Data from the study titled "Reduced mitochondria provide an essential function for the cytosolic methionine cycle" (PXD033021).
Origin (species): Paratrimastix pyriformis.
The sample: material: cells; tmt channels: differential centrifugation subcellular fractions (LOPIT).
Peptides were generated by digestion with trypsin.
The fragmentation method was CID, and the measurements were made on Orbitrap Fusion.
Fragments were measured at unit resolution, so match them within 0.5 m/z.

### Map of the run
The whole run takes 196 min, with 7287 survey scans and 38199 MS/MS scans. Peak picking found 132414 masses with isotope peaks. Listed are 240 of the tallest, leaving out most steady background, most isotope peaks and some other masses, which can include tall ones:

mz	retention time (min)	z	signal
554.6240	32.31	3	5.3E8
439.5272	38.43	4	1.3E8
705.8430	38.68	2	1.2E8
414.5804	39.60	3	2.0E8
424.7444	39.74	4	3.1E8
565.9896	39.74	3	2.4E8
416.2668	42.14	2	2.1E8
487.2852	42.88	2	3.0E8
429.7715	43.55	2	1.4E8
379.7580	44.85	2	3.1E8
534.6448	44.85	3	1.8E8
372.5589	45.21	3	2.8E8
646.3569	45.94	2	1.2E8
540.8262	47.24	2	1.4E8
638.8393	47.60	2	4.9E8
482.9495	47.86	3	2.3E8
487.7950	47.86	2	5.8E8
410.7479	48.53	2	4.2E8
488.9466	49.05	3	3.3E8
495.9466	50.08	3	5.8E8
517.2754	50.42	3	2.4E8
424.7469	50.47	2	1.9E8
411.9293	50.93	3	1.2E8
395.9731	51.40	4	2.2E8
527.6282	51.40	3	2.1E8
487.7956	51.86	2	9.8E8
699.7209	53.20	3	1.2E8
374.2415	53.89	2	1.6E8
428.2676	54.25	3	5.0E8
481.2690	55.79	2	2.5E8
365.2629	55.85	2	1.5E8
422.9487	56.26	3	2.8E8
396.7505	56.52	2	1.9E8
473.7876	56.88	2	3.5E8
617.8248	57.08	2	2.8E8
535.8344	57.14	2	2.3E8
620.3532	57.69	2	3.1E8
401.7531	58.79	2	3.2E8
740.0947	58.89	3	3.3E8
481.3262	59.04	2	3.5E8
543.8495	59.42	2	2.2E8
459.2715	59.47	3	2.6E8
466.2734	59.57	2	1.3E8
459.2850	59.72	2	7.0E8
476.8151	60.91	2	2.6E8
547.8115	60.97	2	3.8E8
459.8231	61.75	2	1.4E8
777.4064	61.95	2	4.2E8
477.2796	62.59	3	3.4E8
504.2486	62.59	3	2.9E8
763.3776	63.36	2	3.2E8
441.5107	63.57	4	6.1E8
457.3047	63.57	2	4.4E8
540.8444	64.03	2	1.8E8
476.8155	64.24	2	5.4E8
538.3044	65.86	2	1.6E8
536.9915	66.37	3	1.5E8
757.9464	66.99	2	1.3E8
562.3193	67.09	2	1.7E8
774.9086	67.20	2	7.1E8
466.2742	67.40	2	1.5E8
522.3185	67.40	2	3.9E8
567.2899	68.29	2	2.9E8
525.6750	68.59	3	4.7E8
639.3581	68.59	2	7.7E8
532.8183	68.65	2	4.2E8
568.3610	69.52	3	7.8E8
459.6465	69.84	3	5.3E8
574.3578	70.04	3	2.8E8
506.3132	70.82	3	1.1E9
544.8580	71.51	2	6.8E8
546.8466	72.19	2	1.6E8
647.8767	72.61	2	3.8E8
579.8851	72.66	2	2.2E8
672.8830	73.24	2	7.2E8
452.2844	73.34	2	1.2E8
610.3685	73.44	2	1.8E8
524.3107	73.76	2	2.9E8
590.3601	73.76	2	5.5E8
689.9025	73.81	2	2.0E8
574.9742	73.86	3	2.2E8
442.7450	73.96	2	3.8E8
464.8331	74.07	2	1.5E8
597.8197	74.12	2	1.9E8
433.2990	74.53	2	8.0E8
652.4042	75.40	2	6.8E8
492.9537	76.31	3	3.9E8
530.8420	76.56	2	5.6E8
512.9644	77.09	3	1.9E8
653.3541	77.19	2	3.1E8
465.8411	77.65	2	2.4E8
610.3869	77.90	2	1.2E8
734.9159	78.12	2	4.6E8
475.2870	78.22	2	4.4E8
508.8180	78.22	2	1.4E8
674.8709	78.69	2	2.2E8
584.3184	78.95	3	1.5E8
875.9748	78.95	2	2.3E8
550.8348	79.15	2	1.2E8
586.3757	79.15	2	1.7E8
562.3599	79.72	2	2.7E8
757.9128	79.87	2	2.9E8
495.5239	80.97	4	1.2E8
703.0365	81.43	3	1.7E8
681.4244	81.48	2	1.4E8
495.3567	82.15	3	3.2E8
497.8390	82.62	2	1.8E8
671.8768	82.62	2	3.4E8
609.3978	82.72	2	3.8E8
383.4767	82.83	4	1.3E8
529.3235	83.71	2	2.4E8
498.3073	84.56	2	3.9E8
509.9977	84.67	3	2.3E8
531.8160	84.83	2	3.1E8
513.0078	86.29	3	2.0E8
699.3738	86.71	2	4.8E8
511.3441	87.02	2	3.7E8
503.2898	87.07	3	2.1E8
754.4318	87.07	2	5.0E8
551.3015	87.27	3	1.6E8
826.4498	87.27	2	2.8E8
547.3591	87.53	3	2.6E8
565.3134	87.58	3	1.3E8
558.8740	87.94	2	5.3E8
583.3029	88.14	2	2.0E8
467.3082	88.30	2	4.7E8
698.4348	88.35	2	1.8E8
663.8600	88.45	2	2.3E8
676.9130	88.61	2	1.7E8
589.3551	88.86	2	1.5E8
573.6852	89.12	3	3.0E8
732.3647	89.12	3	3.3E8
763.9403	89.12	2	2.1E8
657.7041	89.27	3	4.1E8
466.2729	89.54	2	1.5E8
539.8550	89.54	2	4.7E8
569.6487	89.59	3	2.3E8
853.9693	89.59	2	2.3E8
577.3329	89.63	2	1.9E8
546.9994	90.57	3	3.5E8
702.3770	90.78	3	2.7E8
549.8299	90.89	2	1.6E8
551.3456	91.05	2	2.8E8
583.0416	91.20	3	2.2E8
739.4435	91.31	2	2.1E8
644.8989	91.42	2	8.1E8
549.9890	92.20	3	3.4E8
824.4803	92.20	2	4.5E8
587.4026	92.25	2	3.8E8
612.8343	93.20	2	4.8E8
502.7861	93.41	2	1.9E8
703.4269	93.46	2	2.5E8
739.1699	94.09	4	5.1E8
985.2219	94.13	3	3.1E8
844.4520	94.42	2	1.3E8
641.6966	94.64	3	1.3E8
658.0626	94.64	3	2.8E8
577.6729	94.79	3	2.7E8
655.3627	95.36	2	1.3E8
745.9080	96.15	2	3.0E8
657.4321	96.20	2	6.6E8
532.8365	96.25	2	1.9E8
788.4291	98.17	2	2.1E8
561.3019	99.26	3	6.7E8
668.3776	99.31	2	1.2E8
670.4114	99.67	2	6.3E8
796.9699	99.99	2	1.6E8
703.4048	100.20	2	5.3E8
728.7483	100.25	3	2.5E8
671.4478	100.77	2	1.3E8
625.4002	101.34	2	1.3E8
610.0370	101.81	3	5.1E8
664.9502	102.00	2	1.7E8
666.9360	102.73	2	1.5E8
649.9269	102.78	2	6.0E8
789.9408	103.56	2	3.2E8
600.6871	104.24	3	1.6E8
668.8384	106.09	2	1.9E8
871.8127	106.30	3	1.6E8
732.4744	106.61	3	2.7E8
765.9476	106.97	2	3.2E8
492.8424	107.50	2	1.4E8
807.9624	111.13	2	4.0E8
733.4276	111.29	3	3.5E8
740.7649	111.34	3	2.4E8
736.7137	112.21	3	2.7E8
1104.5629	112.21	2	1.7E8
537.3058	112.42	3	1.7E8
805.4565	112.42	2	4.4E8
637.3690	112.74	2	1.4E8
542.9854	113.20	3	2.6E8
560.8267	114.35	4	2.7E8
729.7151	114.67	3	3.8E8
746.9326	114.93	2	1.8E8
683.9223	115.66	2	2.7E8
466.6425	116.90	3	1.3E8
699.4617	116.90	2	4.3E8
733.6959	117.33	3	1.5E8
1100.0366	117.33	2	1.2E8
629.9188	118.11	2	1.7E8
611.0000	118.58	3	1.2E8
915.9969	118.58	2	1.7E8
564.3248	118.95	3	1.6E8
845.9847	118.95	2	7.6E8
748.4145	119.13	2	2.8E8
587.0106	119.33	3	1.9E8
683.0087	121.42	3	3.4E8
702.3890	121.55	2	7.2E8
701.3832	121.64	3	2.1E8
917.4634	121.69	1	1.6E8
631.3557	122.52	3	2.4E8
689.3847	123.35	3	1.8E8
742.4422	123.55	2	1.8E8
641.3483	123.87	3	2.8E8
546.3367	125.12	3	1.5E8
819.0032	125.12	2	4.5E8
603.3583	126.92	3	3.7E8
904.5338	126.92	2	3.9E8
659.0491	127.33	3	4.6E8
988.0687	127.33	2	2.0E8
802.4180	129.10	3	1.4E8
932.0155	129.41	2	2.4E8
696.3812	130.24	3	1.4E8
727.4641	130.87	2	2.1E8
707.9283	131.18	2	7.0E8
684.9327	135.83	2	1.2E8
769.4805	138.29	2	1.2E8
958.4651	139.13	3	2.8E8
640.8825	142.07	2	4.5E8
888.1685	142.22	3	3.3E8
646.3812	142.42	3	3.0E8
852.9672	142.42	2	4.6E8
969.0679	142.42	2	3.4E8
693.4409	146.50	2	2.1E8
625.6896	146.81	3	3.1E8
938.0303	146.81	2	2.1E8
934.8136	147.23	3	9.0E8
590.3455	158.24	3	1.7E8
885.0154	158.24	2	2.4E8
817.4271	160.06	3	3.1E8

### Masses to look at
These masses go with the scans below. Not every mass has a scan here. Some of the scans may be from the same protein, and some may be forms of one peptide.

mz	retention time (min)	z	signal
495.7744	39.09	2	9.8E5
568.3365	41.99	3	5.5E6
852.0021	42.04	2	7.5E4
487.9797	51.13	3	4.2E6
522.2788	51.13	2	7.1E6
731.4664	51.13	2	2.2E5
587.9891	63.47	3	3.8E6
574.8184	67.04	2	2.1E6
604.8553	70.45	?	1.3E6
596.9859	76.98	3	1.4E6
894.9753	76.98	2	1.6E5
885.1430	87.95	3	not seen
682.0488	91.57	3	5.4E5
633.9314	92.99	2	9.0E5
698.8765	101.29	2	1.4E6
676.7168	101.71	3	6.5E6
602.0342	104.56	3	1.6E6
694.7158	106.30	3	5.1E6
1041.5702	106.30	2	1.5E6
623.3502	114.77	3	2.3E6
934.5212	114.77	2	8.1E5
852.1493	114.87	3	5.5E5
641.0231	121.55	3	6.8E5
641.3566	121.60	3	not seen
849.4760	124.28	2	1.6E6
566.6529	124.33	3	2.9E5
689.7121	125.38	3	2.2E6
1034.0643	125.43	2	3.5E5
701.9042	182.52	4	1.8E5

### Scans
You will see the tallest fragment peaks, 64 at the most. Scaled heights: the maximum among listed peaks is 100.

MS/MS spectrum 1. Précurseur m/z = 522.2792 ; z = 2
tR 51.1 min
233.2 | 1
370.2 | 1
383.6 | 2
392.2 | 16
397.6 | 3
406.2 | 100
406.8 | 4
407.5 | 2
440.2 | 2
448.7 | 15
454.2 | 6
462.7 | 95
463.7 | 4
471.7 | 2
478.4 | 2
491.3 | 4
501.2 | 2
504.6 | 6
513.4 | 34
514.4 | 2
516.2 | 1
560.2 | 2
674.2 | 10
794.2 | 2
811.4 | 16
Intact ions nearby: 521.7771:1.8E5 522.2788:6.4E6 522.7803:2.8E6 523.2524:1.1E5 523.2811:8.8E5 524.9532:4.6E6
Suggested sequence: [+229.1629]-C[+57.0215]GLNHIT
Est. probability: 95%
Lower-ranked matches: none
From: 60S ribosomal protein L7a (PAPYR_7921, Q3SAE0)
Explained peaks: y2 (233.2), y3 (370.2), b5++ (406.2), b6++ (462.7), parent-H2O++ (513.4), b3 (560.2), b4 (674.2), b5 (811.4)

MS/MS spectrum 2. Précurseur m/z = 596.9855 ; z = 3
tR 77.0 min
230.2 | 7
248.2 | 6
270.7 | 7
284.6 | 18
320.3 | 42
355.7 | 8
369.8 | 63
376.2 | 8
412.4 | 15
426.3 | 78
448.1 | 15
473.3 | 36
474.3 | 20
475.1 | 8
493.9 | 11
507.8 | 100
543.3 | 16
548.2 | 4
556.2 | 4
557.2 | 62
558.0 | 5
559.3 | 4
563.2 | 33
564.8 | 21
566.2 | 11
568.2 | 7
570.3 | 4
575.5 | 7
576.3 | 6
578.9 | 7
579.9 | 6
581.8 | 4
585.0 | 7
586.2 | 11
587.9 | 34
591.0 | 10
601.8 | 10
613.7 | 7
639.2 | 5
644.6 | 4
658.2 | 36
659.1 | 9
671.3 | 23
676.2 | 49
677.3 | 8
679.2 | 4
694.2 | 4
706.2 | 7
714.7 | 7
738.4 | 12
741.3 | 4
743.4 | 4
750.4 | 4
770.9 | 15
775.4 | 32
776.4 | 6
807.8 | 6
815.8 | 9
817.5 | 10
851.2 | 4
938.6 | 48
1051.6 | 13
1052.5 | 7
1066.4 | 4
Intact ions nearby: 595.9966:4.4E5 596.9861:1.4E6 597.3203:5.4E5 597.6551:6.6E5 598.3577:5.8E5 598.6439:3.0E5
Suggested sequence: [+229.1629]-NSHAVIYVIDSADR
Est. probability: 99%
Lower-ranked matches: none
From: ADP-ribosylation factor 1 (PAPYR_8108, A0ABQ8UBF6)
Explained peaks: b3++ (284.6), b4++ (320.3), b5++ (369.8), b6++ (426.3), y4 (448.1), b7++ (507.8), b8++ (557.2), y5 (563.2), b3 (568.2), parent-H2O+++ (591.0), y6 (676.2), y6 isotope (677.3), b5 (738.4), b12++ (750.4), y7 (775.4), y7 isotope (776.4), y8 (938.6), y9 (1051.6), y9 isotope (1052.5)

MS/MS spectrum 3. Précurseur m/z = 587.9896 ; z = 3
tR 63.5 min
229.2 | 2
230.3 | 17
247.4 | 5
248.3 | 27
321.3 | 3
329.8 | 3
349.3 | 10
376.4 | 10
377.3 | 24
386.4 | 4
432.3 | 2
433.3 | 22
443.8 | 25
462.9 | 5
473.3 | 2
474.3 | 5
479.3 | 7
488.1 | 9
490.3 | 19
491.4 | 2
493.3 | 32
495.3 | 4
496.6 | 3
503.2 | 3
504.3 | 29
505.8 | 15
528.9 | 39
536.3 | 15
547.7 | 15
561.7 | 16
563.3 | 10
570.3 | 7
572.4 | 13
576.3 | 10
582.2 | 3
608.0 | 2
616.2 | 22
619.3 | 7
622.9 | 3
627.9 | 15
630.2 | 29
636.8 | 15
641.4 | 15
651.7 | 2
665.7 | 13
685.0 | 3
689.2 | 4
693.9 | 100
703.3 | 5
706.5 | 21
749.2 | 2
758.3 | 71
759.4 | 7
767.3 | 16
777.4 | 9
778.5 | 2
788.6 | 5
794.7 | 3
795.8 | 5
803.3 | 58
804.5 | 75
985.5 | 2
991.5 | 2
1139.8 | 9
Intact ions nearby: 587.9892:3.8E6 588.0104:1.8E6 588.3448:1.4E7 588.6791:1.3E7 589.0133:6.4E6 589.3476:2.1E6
Suggested sequence: [+229.1629]-QHYLDVASENK[+229.1629]
Est. probability: 99%
Lower-ranked matches: none
From: Thioredoxin reductase (PAPYR_1168, A0ABQ8US97)
Explained peaks: b2++ (248.3), b3++ (329.8), y1 (376.4), b4++ (386.4), b5++ (443.8), y2-NH3 (473.3), y2 (490.3), y2 isotope (491.4), b6++ (493.3), b2 (495.3), y7++ (496.6), b7++ (528.9), b8-H2O++ (563.3), b8++ (572.4), parent-H2O+++ (582.2), y3 (619.3), b9-H2O++ (627.9), a3 (630.2), b9++ (636.8), b3-NH3 (641.4), b10++ (693.9), y4 (706.5), y5 (777.4), y5 isotope (778.5), b6 (985.5), y7 (991.5)

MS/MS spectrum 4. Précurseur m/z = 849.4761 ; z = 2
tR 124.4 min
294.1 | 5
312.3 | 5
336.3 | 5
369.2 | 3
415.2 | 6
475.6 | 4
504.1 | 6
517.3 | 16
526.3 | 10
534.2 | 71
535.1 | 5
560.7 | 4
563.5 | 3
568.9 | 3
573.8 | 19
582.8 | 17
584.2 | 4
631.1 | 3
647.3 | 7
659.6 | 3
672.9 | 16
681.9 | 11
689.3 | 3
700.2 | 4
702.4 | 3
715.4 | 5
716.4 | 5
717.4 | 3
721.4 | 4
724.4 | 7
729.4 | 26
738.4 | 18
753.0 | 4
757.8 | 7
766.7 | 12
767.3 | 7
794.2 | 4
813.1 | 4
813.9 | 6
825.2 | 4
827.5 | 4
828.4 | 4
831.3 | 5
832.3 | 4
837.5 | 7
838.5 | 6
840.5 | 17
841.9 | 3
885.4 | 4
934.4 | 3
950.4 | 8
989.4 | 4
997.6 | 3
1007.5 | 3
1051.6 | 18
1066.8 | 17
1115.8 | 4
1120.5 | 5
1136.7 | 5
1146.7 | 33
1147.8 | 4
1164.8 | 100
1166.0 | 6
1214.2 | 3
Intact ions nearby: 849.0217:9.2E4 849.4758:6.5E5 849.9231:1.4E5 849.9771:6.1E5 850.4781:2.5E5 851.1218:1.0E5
Suggested sequence: [+229.1629]-LNENIHTIPTIGF
Est. probability: 99%
Lower-ranked matches: none
From: ADP-ribosylation factor 1 (PAPYR_8108, A0ABQ8UBF6)
Explained peaks: y3 (336.3), y5-NH3 or b7-H2O++ (517.3), b7++ (526.3), y5 (534.2), y5 isotope (535.1), b8++ (582.8), y6 (647.3), b10++ (681.9), b11++ (738.4), parent-H2O++ (840.5), y8 (885.4), b6 (950.4), b7 (1051.6), b8-H2O (1146.7), b8-H2O isotope (1147.8), b8 (1164.8)

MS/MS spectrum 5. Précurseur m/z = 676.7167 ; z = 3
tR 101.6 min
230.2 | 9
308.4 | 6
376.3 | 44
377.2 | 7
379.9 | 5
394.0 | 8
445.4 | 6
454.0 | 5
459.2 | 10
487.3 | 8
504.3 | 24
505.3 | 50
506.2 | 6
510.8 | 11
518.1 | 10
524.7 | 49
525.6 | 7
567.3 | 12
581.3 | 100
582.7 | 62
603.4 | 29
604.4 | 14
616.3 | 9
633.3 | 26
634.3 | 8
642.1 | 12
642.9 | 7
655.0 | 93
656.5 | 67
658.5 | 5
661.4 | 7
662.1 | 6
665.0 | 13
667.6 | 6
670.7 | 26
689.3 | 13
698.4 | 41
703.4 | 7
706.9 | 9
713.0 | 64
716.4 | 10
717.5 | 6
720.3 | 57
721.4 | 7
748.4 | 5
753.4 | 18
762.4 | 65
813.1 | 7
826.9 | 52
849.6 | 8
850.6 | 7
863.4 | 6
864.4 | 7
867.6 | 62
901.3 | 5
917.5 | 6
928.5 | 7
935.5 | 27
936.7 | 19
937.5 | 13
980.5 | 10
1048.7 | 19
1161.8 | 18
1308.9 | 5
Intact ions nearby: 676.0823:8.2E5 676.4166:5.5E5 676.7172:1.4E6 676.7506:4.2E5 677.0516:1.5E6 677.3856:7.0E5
Suggested sequence: [+229.1629]-RPVTSFMIFSQEK[+229.1629]
Est. probability: 99%
Lower-ranked matches: none
From: Thioredoxin reductase (PAPYR_1168, A0ABQ8US97)
Explained peaks: y1 (376.3), y1 isotope (377.2), b6++ (459.2), y2-H2O (487.3), y2 (505.3), y2 isotope (506.2), b7++ (524.7), b8++ (581.3), y3-NH3 (616.3), y3 (633.3), y3 isotope (634.3), b9++ (655.0), b10++ (698.4), y4-NH3 (703.4), y4 (720.3), y4 isotope (721.4), b11-H2O++ or b5-NH3 (753.4), b11++ (762.4), y12-H2O++ (813.1), b12++ (826.9), y5-H2O (849.6), y5 (867.6), b6 (917.5), y6 (980.5), b7 (1048.7), b8 (1161.8), b9 (1308.9)

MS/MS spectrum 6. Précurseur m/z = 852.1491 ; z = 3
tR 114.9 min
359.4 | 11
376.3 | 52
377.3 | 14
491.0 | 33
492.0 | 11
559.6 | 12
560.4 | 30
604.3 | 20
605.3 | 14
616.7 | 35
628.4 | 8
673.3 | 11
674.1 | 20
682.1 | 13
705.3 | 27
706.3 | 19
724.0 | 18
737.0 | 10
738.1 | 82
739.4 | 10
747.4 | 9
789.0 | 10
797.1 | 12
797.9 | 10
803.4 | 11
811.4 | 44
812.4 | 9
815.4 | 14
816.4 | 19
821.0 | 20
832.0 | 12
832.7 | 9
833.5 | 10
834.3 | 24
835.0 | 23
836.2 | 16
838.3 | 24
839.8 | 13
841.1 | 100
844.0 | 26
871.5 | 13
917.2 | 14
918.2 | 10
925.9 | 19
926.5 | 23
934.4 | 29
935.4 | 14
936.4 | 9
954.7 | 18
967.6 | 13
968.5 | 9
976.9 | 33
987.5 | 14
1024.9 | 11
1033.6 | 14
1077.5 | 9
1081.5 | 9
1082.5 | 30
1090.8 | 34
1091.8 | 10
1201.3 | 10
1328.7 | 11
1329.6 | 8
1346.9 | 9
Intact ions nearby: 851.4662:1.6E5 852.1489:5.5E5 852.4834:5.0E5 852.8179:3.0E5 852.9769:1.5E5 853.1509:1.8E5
Suggested sequence: [+229.1629]-MK[+229.1629]TPAMINQFTQTLDK[+229.1629]
Est. probability: 99%
Lower-ranked matches: none
From: 60S ribosomal protein L7a (PAPYR_7921, Q3SAE0)
Explained peaks: y1 (376.3), y1 isotope (377.3), y3 (604.3), b7++ (616.7), b8++ (673.3), y4 (705.3), b10++ (811.4), y5-H2O (815.4), y5 (833.5), y6 (934.4), y6 isotope (935.4), b5 (987.5), y7 (1081.5)

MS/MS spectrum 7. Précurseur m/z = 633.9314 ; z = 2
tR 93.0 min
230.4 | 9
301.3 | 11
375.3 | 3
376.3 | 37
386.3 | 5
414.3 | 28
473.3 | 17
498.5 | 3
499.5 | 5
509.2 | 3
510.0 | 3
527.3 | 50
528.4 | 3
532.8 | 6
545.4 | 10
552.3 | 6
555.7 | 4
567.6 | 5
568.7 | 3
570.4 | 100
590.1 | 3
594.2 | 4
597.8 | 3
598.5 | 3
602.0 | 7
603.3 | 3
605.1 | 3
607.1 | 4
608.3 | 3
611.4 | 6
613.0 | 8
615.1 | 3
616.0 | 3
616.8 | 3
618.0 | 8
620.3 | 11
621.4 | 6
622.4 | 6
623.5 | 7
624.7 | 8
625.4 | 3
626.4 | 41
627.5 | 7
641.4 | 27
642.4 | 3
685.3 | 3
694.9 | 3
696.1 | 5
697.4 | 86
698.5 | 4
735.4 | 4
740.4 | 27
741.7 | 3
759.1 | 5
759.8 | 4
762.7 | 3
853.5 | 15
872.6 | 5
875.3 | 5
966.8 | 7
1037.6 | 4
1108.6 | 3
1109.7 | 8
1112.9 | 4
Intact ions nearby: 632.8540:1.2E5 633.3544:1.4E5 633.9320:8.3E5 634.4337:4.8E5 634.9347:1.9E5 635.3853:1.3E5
Suggested sequence: [+229.1629]-ILLGAPPK[+229.1629]
Est. probability: 70%
Lower-ranked matches: none
From: DRBM domain-containing protein (PAPYR_821, A0ABQ8UXF3), if the peptide is right
Explained peaks: y1 (376.3), y2 (473.3), y3-H2O (552.3), y3 (570.4), a4 (598.5), parent-H2O++ (624.7), b4 (626.4), b4 isotope (627.5), y4 (641.4), y4 isotope (642.4), b5 (697.4)

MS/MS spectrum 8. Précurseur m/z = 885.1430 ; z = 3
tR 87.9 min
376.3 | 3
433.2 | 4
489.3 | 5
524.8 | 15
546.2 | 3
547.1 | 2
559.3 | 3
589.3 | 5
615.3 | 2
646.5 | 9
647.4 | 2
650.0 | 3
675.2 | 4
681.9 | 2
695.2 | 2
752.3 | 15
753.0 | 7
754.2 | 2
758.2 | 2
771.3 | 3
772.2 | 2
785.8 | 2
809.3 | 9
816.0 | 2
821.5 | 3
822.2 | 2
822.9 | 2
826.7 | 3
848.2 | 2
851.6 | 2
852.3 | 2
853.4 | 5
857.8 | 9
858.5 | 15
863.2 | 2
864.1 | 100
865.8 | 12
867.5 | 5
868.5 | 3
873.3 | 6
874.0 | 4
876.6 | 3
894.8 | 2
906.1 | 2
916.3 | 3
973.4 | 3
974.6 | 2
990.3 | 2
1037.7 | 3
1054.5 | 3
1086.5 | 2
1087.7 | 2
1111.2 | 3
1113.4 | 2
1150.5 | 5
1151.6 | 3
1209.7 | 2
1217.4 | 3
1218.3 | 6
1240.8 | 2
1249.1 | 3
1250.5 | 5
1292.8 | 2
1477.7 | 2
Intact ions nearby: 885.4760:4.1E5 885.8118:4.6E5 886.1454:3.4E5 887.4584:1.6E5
Suggested sequence: [+229.1629]-AQFK[+229.1629]DENPDLNTM[+15.9949]ELGK[+229.1629]
Est. probability: 99%
Lower-ranked matches: none
From: Thioredoxin reductase (PAPYR_1168, A0ABQ8US97)
Explained peaks: y1 (376.3), y2 (433.2), b5++ (524.8), y3 (546.2), b3-NH3 (559.3), b6++ (589.3), b7++ (646.5), y10++ (681.9), b9++ (752.3), b10++ (809.3), y5 (822.2), b11-NH3++ (857.8), b11++ (865.8), b14++ (1054.5), b15++ (1111.2), y8 (1150.5), y8 isotope (1151.6)

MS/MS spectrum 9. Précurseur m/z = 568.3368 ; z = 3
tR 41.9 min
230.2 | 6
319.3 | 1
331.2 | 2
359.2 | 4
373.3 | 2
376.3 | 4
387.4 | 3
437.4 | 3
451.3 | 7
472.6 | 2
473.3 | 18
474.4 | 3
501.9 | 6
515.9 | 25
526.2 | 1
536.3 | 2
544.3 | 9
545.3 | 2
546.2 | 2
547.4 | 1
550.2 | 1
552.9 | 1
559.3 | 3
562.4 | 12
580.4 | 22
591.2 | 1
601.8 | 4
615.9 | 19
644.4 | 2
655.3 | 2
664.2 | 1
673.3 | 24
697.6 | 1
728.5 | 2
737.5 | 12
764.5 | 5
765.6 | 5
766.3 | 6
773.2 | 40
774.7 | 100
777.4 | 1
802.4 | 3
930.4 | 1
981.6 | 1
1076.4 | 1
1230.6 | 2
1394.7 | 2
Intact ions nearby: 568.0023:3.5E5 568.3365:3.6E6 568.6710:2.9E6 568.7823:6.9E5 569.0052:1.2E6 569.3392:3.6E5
Suggested sequence: [+229.1629]-EGK[+229.1629]QEEAPK[+229.1629]
Est. probability: 99%
Lower-ranked matches: none
From: 60S ribosomal protein L7a (PAPYR_7921, Q3SAE0)
Explained peaks: y1 (376.3), b3++ (387.4), b4++ (451.3), y2 (473.3), y2 isotope (474.4), b5++ (515.9), y3 (544.3), y3 isotope (545.3), parent-H2O+++ (562.4), b6++ (580.4), b7++ (615.9), y4 or y8++ (673.3), y5 (802.4), b7 (1230.6)

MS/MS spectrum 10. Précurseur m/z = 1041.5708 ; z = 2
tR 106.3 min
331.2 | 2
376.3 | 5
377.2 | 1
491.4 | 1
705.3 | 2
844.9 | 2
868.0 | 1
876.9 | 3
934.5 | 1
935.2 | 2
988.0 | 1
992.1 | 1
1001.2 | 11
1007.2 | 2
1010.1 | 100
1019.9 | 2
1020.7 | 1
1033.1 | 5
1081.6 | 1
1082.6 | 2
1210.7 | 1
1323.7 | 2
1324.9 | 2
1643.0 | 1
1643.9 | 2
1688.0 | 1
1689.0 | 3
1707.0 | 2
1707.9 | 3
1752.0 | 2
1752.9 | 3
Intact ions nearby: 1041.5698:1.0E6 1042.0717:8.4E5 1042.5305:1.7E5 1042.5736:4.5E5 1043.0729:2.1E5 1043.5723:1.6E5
Suggested sequence: [+229.1629]-TPAM[+15.9949]INQFTQTLDK[+229.1629]
Est. probability: 99%
Lower-ranked matches: none
From: 60S ribosomal protein L7a (PAPYR_7921, Q3SAE0)
Explained peaks: b1 (331.2), y1 (376.3), y1 isotope (377.2), y2 (491.4), y13++ (876.9), y6 (934.5), b7 (1001.2), y9 (1323.7), b13-H2O (1689.0), b13 (1707.0)

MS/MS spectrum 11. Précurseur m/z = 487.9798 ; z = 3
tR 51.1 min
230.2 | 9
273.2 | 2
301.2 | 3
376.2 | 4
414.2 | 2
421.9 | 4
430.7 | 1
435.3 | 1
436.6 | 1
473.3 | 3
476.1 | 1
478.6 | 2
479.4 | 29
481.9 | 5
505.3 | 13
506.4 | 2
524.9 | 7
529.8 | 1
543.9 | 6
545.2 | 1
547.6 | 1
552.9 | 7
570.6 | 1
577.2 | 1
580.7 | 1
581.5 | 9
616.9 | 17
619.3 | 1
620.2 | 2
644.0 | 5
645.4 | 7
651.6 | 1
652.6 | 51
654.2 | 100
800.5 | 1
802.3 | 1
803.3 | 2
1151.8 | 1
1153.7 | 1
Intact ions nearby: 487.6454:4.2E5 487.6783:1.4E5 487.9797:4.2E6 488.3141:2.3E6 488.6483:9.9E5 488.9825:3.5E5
Suggested sequence: [+229.1629]-ALAK[+229.1629]DEK[+229.1629]
Est. probability: 99%
Lower-ranked matches: none
From: 60S ribosomal protein L7a (PAPYR_7921, Q3SAE0)
Explained peaks: b1 (301.2), y1 (376.2), b2 (414.2), b4++ (421.9), b5++ (479.4), parent-H2O+++ (481.9), y2 (505.3), y2 isotope (506.4), y5++ (524.9), b6++ (543.9), y6++ (581.5), y3 (620.2)

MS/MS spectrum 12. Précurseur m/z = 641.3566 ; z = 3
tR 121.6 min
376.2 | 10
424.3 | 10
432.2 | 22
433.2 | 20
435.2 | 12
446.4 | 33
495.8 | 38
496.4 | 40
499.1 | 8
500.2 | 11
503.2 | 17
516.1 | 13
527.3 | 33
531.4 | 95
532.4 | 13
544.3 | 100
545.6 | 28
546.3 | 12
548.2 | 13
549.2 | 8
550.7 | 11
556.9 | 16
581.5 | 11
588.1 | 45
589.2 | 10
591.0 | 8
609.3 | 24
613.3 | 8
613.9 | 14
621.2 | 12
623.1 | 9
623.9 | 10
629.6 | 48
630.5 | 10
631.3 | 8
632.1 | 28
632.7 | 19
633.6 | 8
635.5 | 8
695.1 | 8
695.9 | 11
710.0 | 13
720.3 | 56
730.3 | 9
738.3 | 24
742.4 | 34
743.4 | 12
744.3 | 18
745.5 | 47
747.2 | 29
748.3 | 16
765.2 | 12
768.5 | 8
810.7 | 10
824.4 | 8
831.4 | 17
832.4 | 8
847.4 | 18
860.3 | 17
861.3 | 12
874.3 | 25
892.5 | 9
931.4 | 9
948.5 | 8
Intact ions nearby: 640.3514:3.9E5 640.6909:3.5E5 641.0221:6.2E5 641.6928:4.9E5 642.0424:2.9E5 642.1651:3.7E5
Suggested sequence: [+229.1629]-SPIPPVAVALDEAEQR as its M+1 isotope
Est. probability: 99%
Lower-ranked matches: none
From: Lipase serine esterase (PAPYR_4718, A0ABQ8ULS3)
Explained peaks: y3 (432.2), b8++ (495.8), y4 (503.2), b3 (527.3), b9++ (531.4), b10++ (588.1), y5 (632.1), b12++ (710.0), y6-NH3 (730.3), b13++ (745.5), y6 (747.2), y6 isotope (748.3), y7 (860.3), y7 isotope (861.3), y8 (931.4)

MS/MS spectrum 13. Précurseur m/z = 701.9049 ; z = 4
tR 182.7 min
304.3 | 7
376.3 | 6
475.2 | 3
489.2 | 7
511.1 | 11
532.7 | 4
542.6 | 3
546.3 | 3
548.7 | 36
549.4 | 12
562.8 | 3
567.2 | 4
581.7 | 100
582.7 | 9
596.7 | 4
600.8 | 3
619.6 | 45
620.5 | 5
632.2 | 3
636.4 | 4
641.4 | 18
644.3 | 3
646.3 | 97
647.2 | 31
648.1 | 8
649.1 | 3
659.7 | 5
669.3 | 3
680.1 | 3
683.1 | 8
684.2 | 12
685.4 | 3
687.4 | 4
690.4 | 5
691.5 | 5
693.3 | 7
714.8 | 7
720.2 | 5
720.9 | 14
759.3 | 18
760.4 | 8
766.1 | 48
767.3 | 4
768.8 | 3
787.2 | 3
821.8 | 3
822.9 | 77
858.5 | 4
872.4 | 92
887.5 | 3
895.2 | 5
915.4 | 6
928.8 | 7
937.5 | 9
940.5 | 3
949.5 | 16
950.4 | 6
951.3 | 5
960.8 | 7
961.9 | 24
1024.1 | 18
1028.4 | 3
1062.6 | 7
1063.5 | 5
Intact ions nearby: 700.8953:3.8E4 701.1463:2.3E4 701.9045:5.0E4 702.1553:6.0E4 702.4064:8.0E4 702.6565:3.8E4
Suggested sequence: [+229.1629]-LVVIAHDVDPIELVIW[+3.9949]LPTLC[+57.0215]R
Est. probability: 40%
Lower-ranked matches: none
From: 60S ribosomal protein L7a (PAPYR_7921, Q3SAE0), if the peptide is right
Explained peaks: y4 (549.4), b4-H2O (636.4), y5 (646.3), y5 isotope (647.2), y6 (759.3), y6 isotope (760.4), b12++ (766.1), b13++ (822.9), b14++ (872.4), b15++ (928.8), y7 (949.5), y7 isotope (950.4), y8 (1062.6), y8 isotope (1063.5)

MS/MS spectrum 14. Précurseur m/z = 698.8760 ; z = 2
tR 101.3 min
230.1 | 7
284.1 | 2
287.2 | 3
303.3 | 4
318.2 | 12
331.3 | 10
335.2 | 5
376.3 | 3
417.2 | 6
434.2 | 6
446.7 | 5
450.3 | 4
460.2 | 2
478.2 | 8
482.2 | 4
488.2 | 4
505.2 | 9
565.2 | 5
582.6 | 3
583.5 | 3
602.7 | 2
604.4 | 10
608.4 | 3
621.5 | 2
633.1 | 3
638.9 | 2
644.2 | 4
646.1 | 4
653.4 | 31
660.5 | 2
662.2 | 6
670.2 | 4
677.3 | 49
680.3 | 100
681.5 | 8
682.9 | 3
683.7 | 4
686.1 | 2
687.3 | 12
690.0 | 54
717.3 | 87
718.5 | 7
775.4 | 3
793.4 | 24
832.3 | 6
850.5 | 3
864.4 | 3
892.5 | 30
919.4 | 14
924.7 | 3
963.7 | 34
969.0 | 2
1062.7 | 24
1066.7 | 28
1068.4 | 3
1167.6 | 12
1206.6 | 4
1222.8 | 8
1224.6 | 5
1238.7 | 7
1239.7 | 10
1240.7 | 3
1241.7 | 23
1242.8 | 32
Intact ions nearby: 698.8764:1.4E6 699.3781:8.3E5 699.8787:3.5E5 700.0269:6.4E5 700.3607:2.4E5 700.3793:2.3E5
Suggested sequence: [+229.1629]-TFSDLVAVC[+57.0215]R
Est. probability: 99%
Lower-ranked matches: none
From: 60S ribosomal protein L7a (PAPYR_7921, Q3SAE0)
Explained peaks: a1 (303.3), y2-NH3 (318.2), b1 (331.3), y2 (335.2), y3 (434.2), a2 (450.3), b2 (478.2), y4-NH3 (488.2), y4 (505.2), b3 (565.2), y5 (604.4), b4-H2O (662.2), b4 (680.3), parent-H2O++ (690.0), y6 (717.3), y6 isotope (718.5), b5-H2O (775.4), b5 (793.4), b6 (892.5), y8 (919.4), b7 (963.7), b8 (1062.7), y9 (1066.7), b9 (1222.8)

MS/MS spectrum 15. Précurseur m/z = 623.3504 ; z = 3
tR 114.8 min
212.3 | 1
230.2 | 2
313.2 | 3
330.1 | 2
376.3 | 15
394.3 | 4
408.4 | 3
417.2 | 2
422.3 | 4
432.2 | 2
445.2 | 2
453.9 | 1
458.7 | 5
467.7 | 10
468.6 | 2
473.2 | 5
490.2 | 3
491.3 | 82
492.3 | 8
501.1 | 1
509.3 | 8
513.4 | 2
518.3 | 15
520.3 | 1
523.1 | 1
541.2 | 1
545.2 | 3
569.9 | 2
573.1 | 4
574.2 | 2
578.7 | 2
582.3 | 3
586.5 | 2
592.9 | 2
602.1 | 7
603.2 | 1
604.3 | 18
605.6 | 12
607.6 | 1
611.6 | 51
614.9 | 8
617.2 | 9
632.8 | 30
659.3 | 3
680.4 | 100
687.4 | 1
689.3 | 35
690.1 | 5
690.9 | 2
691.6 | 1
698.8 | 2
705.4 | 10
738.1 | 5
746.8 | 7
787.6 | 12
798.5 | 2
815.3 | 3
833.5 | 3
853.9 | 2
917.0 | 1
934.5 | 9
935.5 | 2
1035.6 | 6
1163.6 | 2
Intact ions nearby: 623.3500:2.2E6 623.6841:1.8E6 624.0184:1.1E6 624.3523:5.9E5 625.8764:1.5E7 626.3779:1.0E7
Relative to scan 6, this peptide measures about 686.40 Da lighter. The peaks in common include that scan's y1, y3, y4 and y5.
Suggested sequence: [+229.1629]-AMINQFTQTLDK[+229.1629]
Est. probability: 99%
Lower-ranked matches: none
From: 60S ribosomal protein L7a (PAPYR_7921, Q3SAE0)
Explained peaks: y1 (376.3), y5++ (417.2), b6++ or y6++ (467.7), y2-H2O (473.2), y2 (491.3), y2 isotope (492.3), b7-H2O++ (509.3), b7++ (518.3), b3 (545.2), b8++ (582.3), y3 (604.3), y8++ (605.6), parent-H2O+++ (617.2), b9++ (632.8), b4 (659.3), b10-H2O++ (680.4), b10++ (689.3), y4 (705.4), b5 (787.6), y5 (833.5), y6 or b6 (934.5), b7 (1035.6), b8 (1163.6)

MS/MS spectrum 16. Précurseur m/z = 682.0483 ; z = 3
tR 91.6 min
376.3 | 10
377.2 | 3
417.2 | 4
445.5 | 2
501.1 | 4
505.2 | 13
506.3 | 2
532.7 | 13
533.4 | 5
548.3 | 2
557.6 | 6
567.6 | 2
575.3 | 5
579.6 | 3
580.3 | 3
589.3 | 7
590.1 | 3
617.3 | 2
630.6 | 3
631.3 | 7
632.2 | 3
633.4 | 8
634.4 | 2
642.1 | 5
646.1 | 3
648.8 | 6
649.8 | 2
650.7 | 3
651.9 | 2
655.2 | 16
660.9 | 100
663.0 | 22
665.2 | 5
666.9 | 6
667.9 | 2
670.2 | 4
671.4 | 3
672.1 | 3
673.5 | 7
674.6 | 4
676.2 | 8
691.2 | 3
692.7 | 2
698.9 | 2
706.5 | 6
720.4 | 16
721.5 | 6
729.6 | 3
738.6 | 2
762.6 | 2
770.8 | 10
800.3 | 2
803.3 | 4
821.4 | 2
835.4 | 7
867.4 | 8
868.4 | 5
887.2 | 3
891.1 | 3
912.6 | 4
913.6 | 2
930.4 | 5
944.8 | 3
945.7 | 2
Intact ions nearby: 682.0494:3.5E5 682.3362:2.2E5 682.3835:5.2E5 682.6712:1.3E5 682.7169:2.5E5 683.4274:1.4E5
Compared with scan 5, this peptide measures about 15.99 Da heavier. The peaks in common include scan 5's y1, y2, y3, y4 and y5. Moved by the same mass, divided by the ion's charge: that scan's b7++ to 532.7, b9++ to 663.0, b11++ to 770.8.
Suggested sequence: [+229.1629]-RPVTSFM[+15.9949]IFSQEK[+229.1629]
Est. probability: 99%
Lower-ranked matches: none
From: Thioredoxin reductase (PAPYR_1168, A0ABQ8US97)
Explained peaks: y1 (376.3), y1 isotope (377.2), y2 (505.2), y2 isotope (506.3), b7++ (532.7), y3 (633.4), y3 isotope (634.4), b9++ (663.0), y4 (720.4), y4 isotope (721.5), b11++ (770.8), y5 (867.4), y5 isotope (868.4)

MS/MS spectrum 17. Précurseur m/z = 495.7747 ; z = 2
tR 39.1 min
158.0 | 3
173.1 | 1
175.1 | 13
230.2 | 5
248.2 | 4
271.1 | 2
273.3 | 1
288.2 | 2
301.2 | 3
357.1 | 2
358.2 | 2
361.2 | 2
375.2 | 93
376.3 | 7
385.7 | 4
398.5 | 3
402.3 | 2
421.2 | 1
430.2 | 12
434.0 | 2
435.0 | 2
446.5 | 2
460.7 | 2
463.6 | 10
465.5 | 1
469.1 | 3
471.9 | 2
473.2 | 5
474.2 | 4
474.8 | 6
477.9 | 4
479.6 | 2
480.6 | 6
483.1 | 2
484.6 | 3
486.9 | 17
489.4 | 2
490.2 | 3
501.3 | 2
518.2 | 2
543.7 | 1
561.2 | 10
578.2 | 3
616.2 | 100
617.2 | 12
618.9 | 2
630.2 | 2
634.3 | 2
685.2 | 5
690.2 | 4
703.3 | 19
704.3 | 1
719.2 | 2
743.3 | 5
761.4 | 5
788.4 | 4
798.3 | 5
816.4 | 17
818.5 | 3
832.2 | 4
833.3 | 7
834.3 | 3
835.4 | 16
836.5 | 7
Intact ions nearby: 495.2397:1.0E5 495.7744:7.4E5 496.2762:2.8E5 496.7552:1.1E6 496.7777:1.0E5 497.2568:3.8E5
Suggested sequence: [+229.1629]-AEADSIR
Est. probability: 99%
Lower-ranked matches: none
From: Thioredoxin reductase (PAPYR_1168, A0ABQ8US97)
Explained peaks: y1-NH3 (158.0), y1 (175.1), y2 (288.2), b1 (301.2), y3-H2O (357.1), y3 (375.2), y3 isotope (376.3), b2 (430.2), parent-H2O++ (486.9), y4 (490.2), b3 (501.3), y5 (561.2), b4 (616.2), b4 isotope (617.2), b5-H2O (685.2), y6 (690.2), b5 (703.3), b5 isotope (704.3), a6 (788.4), b6-H2O (798.3), b6 (816.4)

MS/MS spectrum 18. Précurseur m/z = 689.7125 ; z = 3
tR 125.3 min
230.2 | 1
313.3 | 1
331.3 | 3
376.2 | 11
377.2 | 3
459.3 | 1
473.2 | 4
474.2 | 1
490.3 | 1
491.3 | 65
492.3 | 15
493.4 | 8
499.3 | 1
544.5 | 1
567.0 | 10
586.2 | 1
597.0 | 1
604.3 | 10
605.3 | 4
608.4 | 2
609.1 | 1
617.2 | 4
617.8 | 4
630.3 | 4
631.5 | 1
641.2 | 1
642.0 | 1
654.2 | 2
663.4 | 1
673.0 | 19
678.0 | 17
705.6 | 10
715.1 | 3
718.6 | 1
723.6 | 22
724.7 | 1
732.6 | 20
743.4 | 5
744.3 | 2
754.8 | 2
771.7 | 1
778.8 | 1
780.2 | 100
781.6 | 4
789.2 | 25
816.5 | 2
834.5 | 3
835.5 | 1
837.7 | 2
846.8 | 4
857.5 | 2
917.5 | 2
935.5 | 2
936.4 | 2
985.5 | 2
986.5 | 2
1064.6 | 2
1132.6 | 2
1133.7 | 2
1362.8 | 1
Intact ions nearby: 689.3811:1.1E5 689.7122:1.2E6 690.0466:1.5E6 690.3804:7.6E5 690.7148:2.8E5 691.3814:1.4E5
Compared with scan 10, the neutral mass is about 15.01 Da lighter. The peaks in common include scan 10's b1, y1 and y2.
Suggested sequence: [+229.1629]-TPAMINQFTQ[+0.9840]TLDK[+229.1629]
Est. probability: 98%
Lower-ranked matches: none
From: 60S ribosomal protein L7a (PAPYR_7921, Q3SAE0)
Explained peaks: b1 (331.3), y1 (376.2), y1 isotope (377.2), y2-H2O (473.2), y2-H2O isotope (474.2), y2 (491.3), y2 isotope (492.3), b8++ (567.0), y3 (604.3), y3 isotope (605.3), b9-H2O++ (608.4), b4 (630.3), b4 isotope (631.5), b10-H2O++ (673.0), y4 (705.6), b11-H2O++ (723.6), b11++ (732.6), b5 (743.4), b5 isotope (744.3), b12-H2O++ (780.2), b12++ (789.2), y5 (834.5), y5 isotope (835.5), b13++ (846.8), y6-H2O (917.5), y6 (935.5), y6 isotope (936.4), b7 (985.5), b8 (1132.6)

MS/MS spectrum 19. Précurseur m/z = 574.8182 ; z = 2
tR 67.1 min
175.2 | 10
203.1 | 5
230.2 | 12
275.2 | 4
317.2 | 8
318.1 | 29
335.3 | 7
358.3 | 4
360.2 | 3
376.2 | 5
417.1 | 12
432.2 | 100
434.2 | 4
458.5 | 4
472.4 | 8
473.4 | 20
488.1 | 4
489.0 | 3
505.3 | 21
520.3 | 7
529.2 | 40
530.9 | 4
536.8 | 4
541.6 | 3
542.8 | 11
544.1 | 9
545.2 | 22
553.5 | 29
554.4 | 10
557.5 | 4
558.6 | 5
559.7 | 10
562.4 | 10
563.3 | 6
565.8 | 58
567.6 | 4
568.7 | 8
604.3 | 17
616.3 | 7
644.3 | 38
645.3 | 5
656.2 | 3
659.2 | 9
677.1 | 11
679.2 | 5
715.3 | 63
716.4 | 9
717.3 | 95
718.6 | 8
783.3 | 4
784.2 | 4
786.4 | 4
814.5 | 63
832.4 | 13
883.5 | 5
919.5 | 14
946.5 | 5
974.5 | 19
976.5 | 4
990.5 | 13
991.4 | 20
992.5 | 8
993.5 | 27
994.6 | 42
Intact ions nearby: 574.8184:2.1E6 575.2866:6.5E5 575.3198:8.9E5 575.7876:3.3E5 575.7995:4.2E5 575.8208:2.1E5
Compared with scan 14, this peptide measures about 248.12 Da lighter. The peaks in common include scan 14's y3, y4, y5 and y6. Shifted by that mass: that scan's b3 to 317.2 (b1 here), b4 to 432.2 (b2 here), b5 to 545.2 (b3 here), b6 to 644.3 (b4 here), b7 to 715.3 (b5 here).
Suggested sequence: [+229.1629]-SDLVAVC[+57.0215]R
Est. probability: 99%
Lower-ranked matches: none
From: 60S ribosomal protein L7a (PAPYR_7921, Q3SAE0)
Explained peaks: y1 (175.2), b1 (317.2), y2-NH3 (318.1), y3-NH3 (417.1), b2 (432.2), y3 (434.2), y4-NH3 (488.1), y4 (505.3), b3 (545.2), parent-H2O++ (565.8), y5 (604.3), b4 (644.3), b4 isotope (645.3), b5 (715.3), b5 isotope (716.4), y6 (717.3), a6 (786.4), b6 (814.5), y7 (832.4), a7 (946.5), b7 (974.5)

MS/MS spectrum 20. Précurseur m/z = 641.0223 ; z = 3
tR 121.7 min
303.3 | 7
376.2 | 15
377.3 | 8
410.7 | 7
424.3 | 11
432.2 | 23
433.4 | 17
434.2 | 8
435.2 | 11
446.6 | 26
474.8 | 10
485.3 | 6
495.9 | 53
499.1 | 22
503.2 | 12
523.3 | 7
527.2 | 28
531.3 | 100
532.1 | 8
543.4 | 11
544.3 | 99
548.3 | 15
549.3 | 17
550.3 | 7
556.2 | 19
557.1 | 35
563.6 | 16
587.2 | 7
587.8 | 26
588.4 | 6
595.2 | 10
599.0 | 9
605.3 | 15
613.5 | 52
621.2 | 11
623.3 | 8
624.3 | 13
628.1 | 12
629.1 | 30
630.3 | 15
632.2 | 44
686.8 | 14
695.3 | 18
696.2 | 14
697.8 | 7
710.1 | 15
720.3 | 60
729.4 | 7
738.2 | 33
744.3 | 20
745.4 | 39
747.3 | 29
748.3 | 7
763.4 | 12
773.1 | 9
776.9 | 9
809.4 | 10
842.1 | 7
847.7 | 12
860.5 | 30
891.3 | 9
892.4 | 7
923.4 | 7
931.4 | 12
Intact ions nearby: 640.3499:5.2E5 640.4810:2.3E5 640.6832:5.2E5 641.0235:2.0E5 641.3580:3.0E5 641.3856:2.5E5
Suggested sequence: [+229.1629]-SPIPPVAVALDEAEQR
Est. probability: 99%
Lower-ranked matches: none
From: Lipase serine esterase (PAPYR_4718, A0ABQ8ULS3)
Explained peaks: y2 (303.3), y3 (432.2), y4-H2O (485.3), b8++ (495.9), y4 (503.2), b3 (527.2), b9++ (531.3), b10++ (587.8), b4 (624.3), y5 (632.2), y13++ (697.8), b12++ (710.1), y6-H2O (729.4), b13++ (745.4), y6 (747.3), y6 isotope (748.3), y7 (860.5), y8 (931.4)

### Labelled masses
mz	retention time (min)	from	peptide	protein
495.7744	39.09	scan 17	[+229.1629]-AEADSIR	Thioredoxin reductase (A0ABQ8US97)
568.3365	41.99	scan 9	[+229.1629]-EGK[+229.1629]QEEAPK[+229.1629]	60S ribosomal protein L7a (Q3SAE0)
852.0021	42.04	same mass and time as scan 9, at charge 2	[+229.1629]-EGK[+229.1629]QEEAPK[+229.1629]	60S ribosomal protein L7a (Q3SAE0)
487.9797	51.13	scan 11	[+229.1629]-ALAK[+229.1629]DEK[+229.1629]	60S ribosomal protein L7a (Q3SAE0)
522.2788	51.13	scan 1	[+229.1629]-C[+57.0215]GLNHIT	60S ribosomal protein L7a (Q3SAE0)
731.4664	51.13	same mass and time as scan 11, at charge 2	[+229.1629]-ALAK[+229.1629]DEK[+229.1629]	60S ribosomal protein L7a (Q3SAE0)
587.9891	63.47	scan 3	[+229.1629]-QHYLDVASENK[+229.1629]	Thioredoxin reductase (A0ABQ8US97)
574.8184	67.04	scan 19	[+229.1629]-SDLVAVC[+57.0215]R	60S ribosomal protein L7a (Q3SAE0)
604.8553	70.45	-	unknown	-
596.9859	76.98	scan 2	[+229.1629]-NSHAVIYVIDSADR	ADP-ribosylation factor 1 (A0ABQ8UBF6)
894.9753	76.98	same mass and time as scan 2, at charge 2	[+229.1629]-NSHAVIYVIDSADR	ADP-ribosylation factor 1 (A0ABQ8UBF6)
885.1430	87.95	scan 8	[+229.1629]-AQFK[+229.1629]DENPDLNTM[+15.9949]ELGK[+229.1629]	Thioredoxin reductase (A0ABQ8US97)
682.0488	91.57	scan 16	[+229.1629]-RPVTSFM[+15.9949]IFSQEK[+229.1629]	Thioredoxin reductase (A0ABQ8US97)
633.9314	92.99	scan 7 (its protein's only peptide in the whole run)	[+229.1629]-ILLGAPPK[+229.1629] (uncertain)	DRBM domain-containing protein (A0ABQ8UXF3), if the peptide is right (rests on one peptide)
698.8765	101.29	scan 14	[+229.1629]-TFSDLVAVC[+57.0215]R	60S ribosomal protein L7a (Q3SAE0)
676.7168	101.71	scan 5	[+229.1629]-RPVTSFMIFSQEK[+229.1629]	Thioredoxin reductase (A0ABQ8US97)
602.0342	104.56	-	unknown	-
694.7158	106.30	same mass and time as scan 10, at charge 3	[+229.1629]-TPAM[+15.9949]INQFTQTLDK[+229.1629]	60S ribosomal protein L7a (Q3SAE0)
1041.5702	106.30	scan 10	[+229.1629]-TPAM[+15.9949]INQFTQTLDK[+229.1629]	60S ribosomal protein L7a (Q3SAE0)
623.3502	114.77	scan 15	[+229.1629]-AMINQFTQTLDK[+229.1629]	60S ribosomal protein L7a (Q3SAE0)
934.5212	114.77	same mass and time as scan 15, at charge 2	[+229.1629]-AMINQFTQTLDK[+229.1629]	60S ribosomal protein L7a (Q3SAE0)
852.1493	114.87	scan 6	[+229.1629]-MK[+229.1629]TPAMINQFTQTLDK[+229.1629]	60S ribosomal protein L7a (Q3SAE0)
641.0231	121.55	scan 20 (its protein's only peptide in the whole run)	[+229.1629]-SPIPPVAVALDEAEQR	Lipase serine esterase (A0ABQ8ULS3) (rests on one peptide)
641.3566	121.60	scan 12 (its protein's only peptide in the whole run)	[+229.1629]-SPIPPVAVALDEAEQR as its M+1 isotope	Lipase serine esterase (A0ABQ8ULS3) (rests on one peptide)
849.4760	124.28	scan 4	[+229.1629]-LNENIHTIPTIGF	ADP-ribosylation factor 1 (A0ABQ8UBF6)
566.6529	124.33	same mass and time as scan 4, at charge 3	[+229.1629]-LNENIHTIPTIGF	ADP-ribosylation factor 1 (A0ABQ8UBF6)
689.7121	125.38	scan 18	[+229.1629]-TPAMINQFTQ[+0.9840]TLDK[+229.1629]	60S ribosomal protein L7a (Q3SAE0)
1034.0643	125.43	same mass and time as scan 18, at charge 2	[+229.1629]-TPAMINQFTQ[+0.9840]TLDK[+229.1629]	60S ribosomal protein L7a (Q3SAE0)
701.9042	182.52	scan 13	[+229.1629]-LVVIAHDVDPIELVIW[+3.9949]LPTLC[+57.0215]R (only a guess)	60S ribosomal protein L7a (Q3SAE0), if the peptide is right

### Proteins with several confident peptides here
- Scans 1, 6, 9, 10, 11, 14, 15, 18 and 19: 8 peptides of 60S ribosomal protein L7a (PAPYR_7921, Q3SAE0). These scans cover residues 74-89, 123-131, 138-144, 214-223 and 256-262 of its 267 residues. Scan 13 may belong here too.
- Scans 2 and 4: 2 peptides of ADP-ribosylation factor 1 (PAPYR_8108, A0ABQ8UBF6). These scans cover residues 73-85 and 118-131 of its 225 residues.
- Scans 3, 5, 8, 16 and 17: 4 peptides of Thioredoxin reductase (PAPYR_1168, A0ABQ8US97). These scans cover residues 65-71, 92-104, 106-122 and 137-147 of its 208 residues.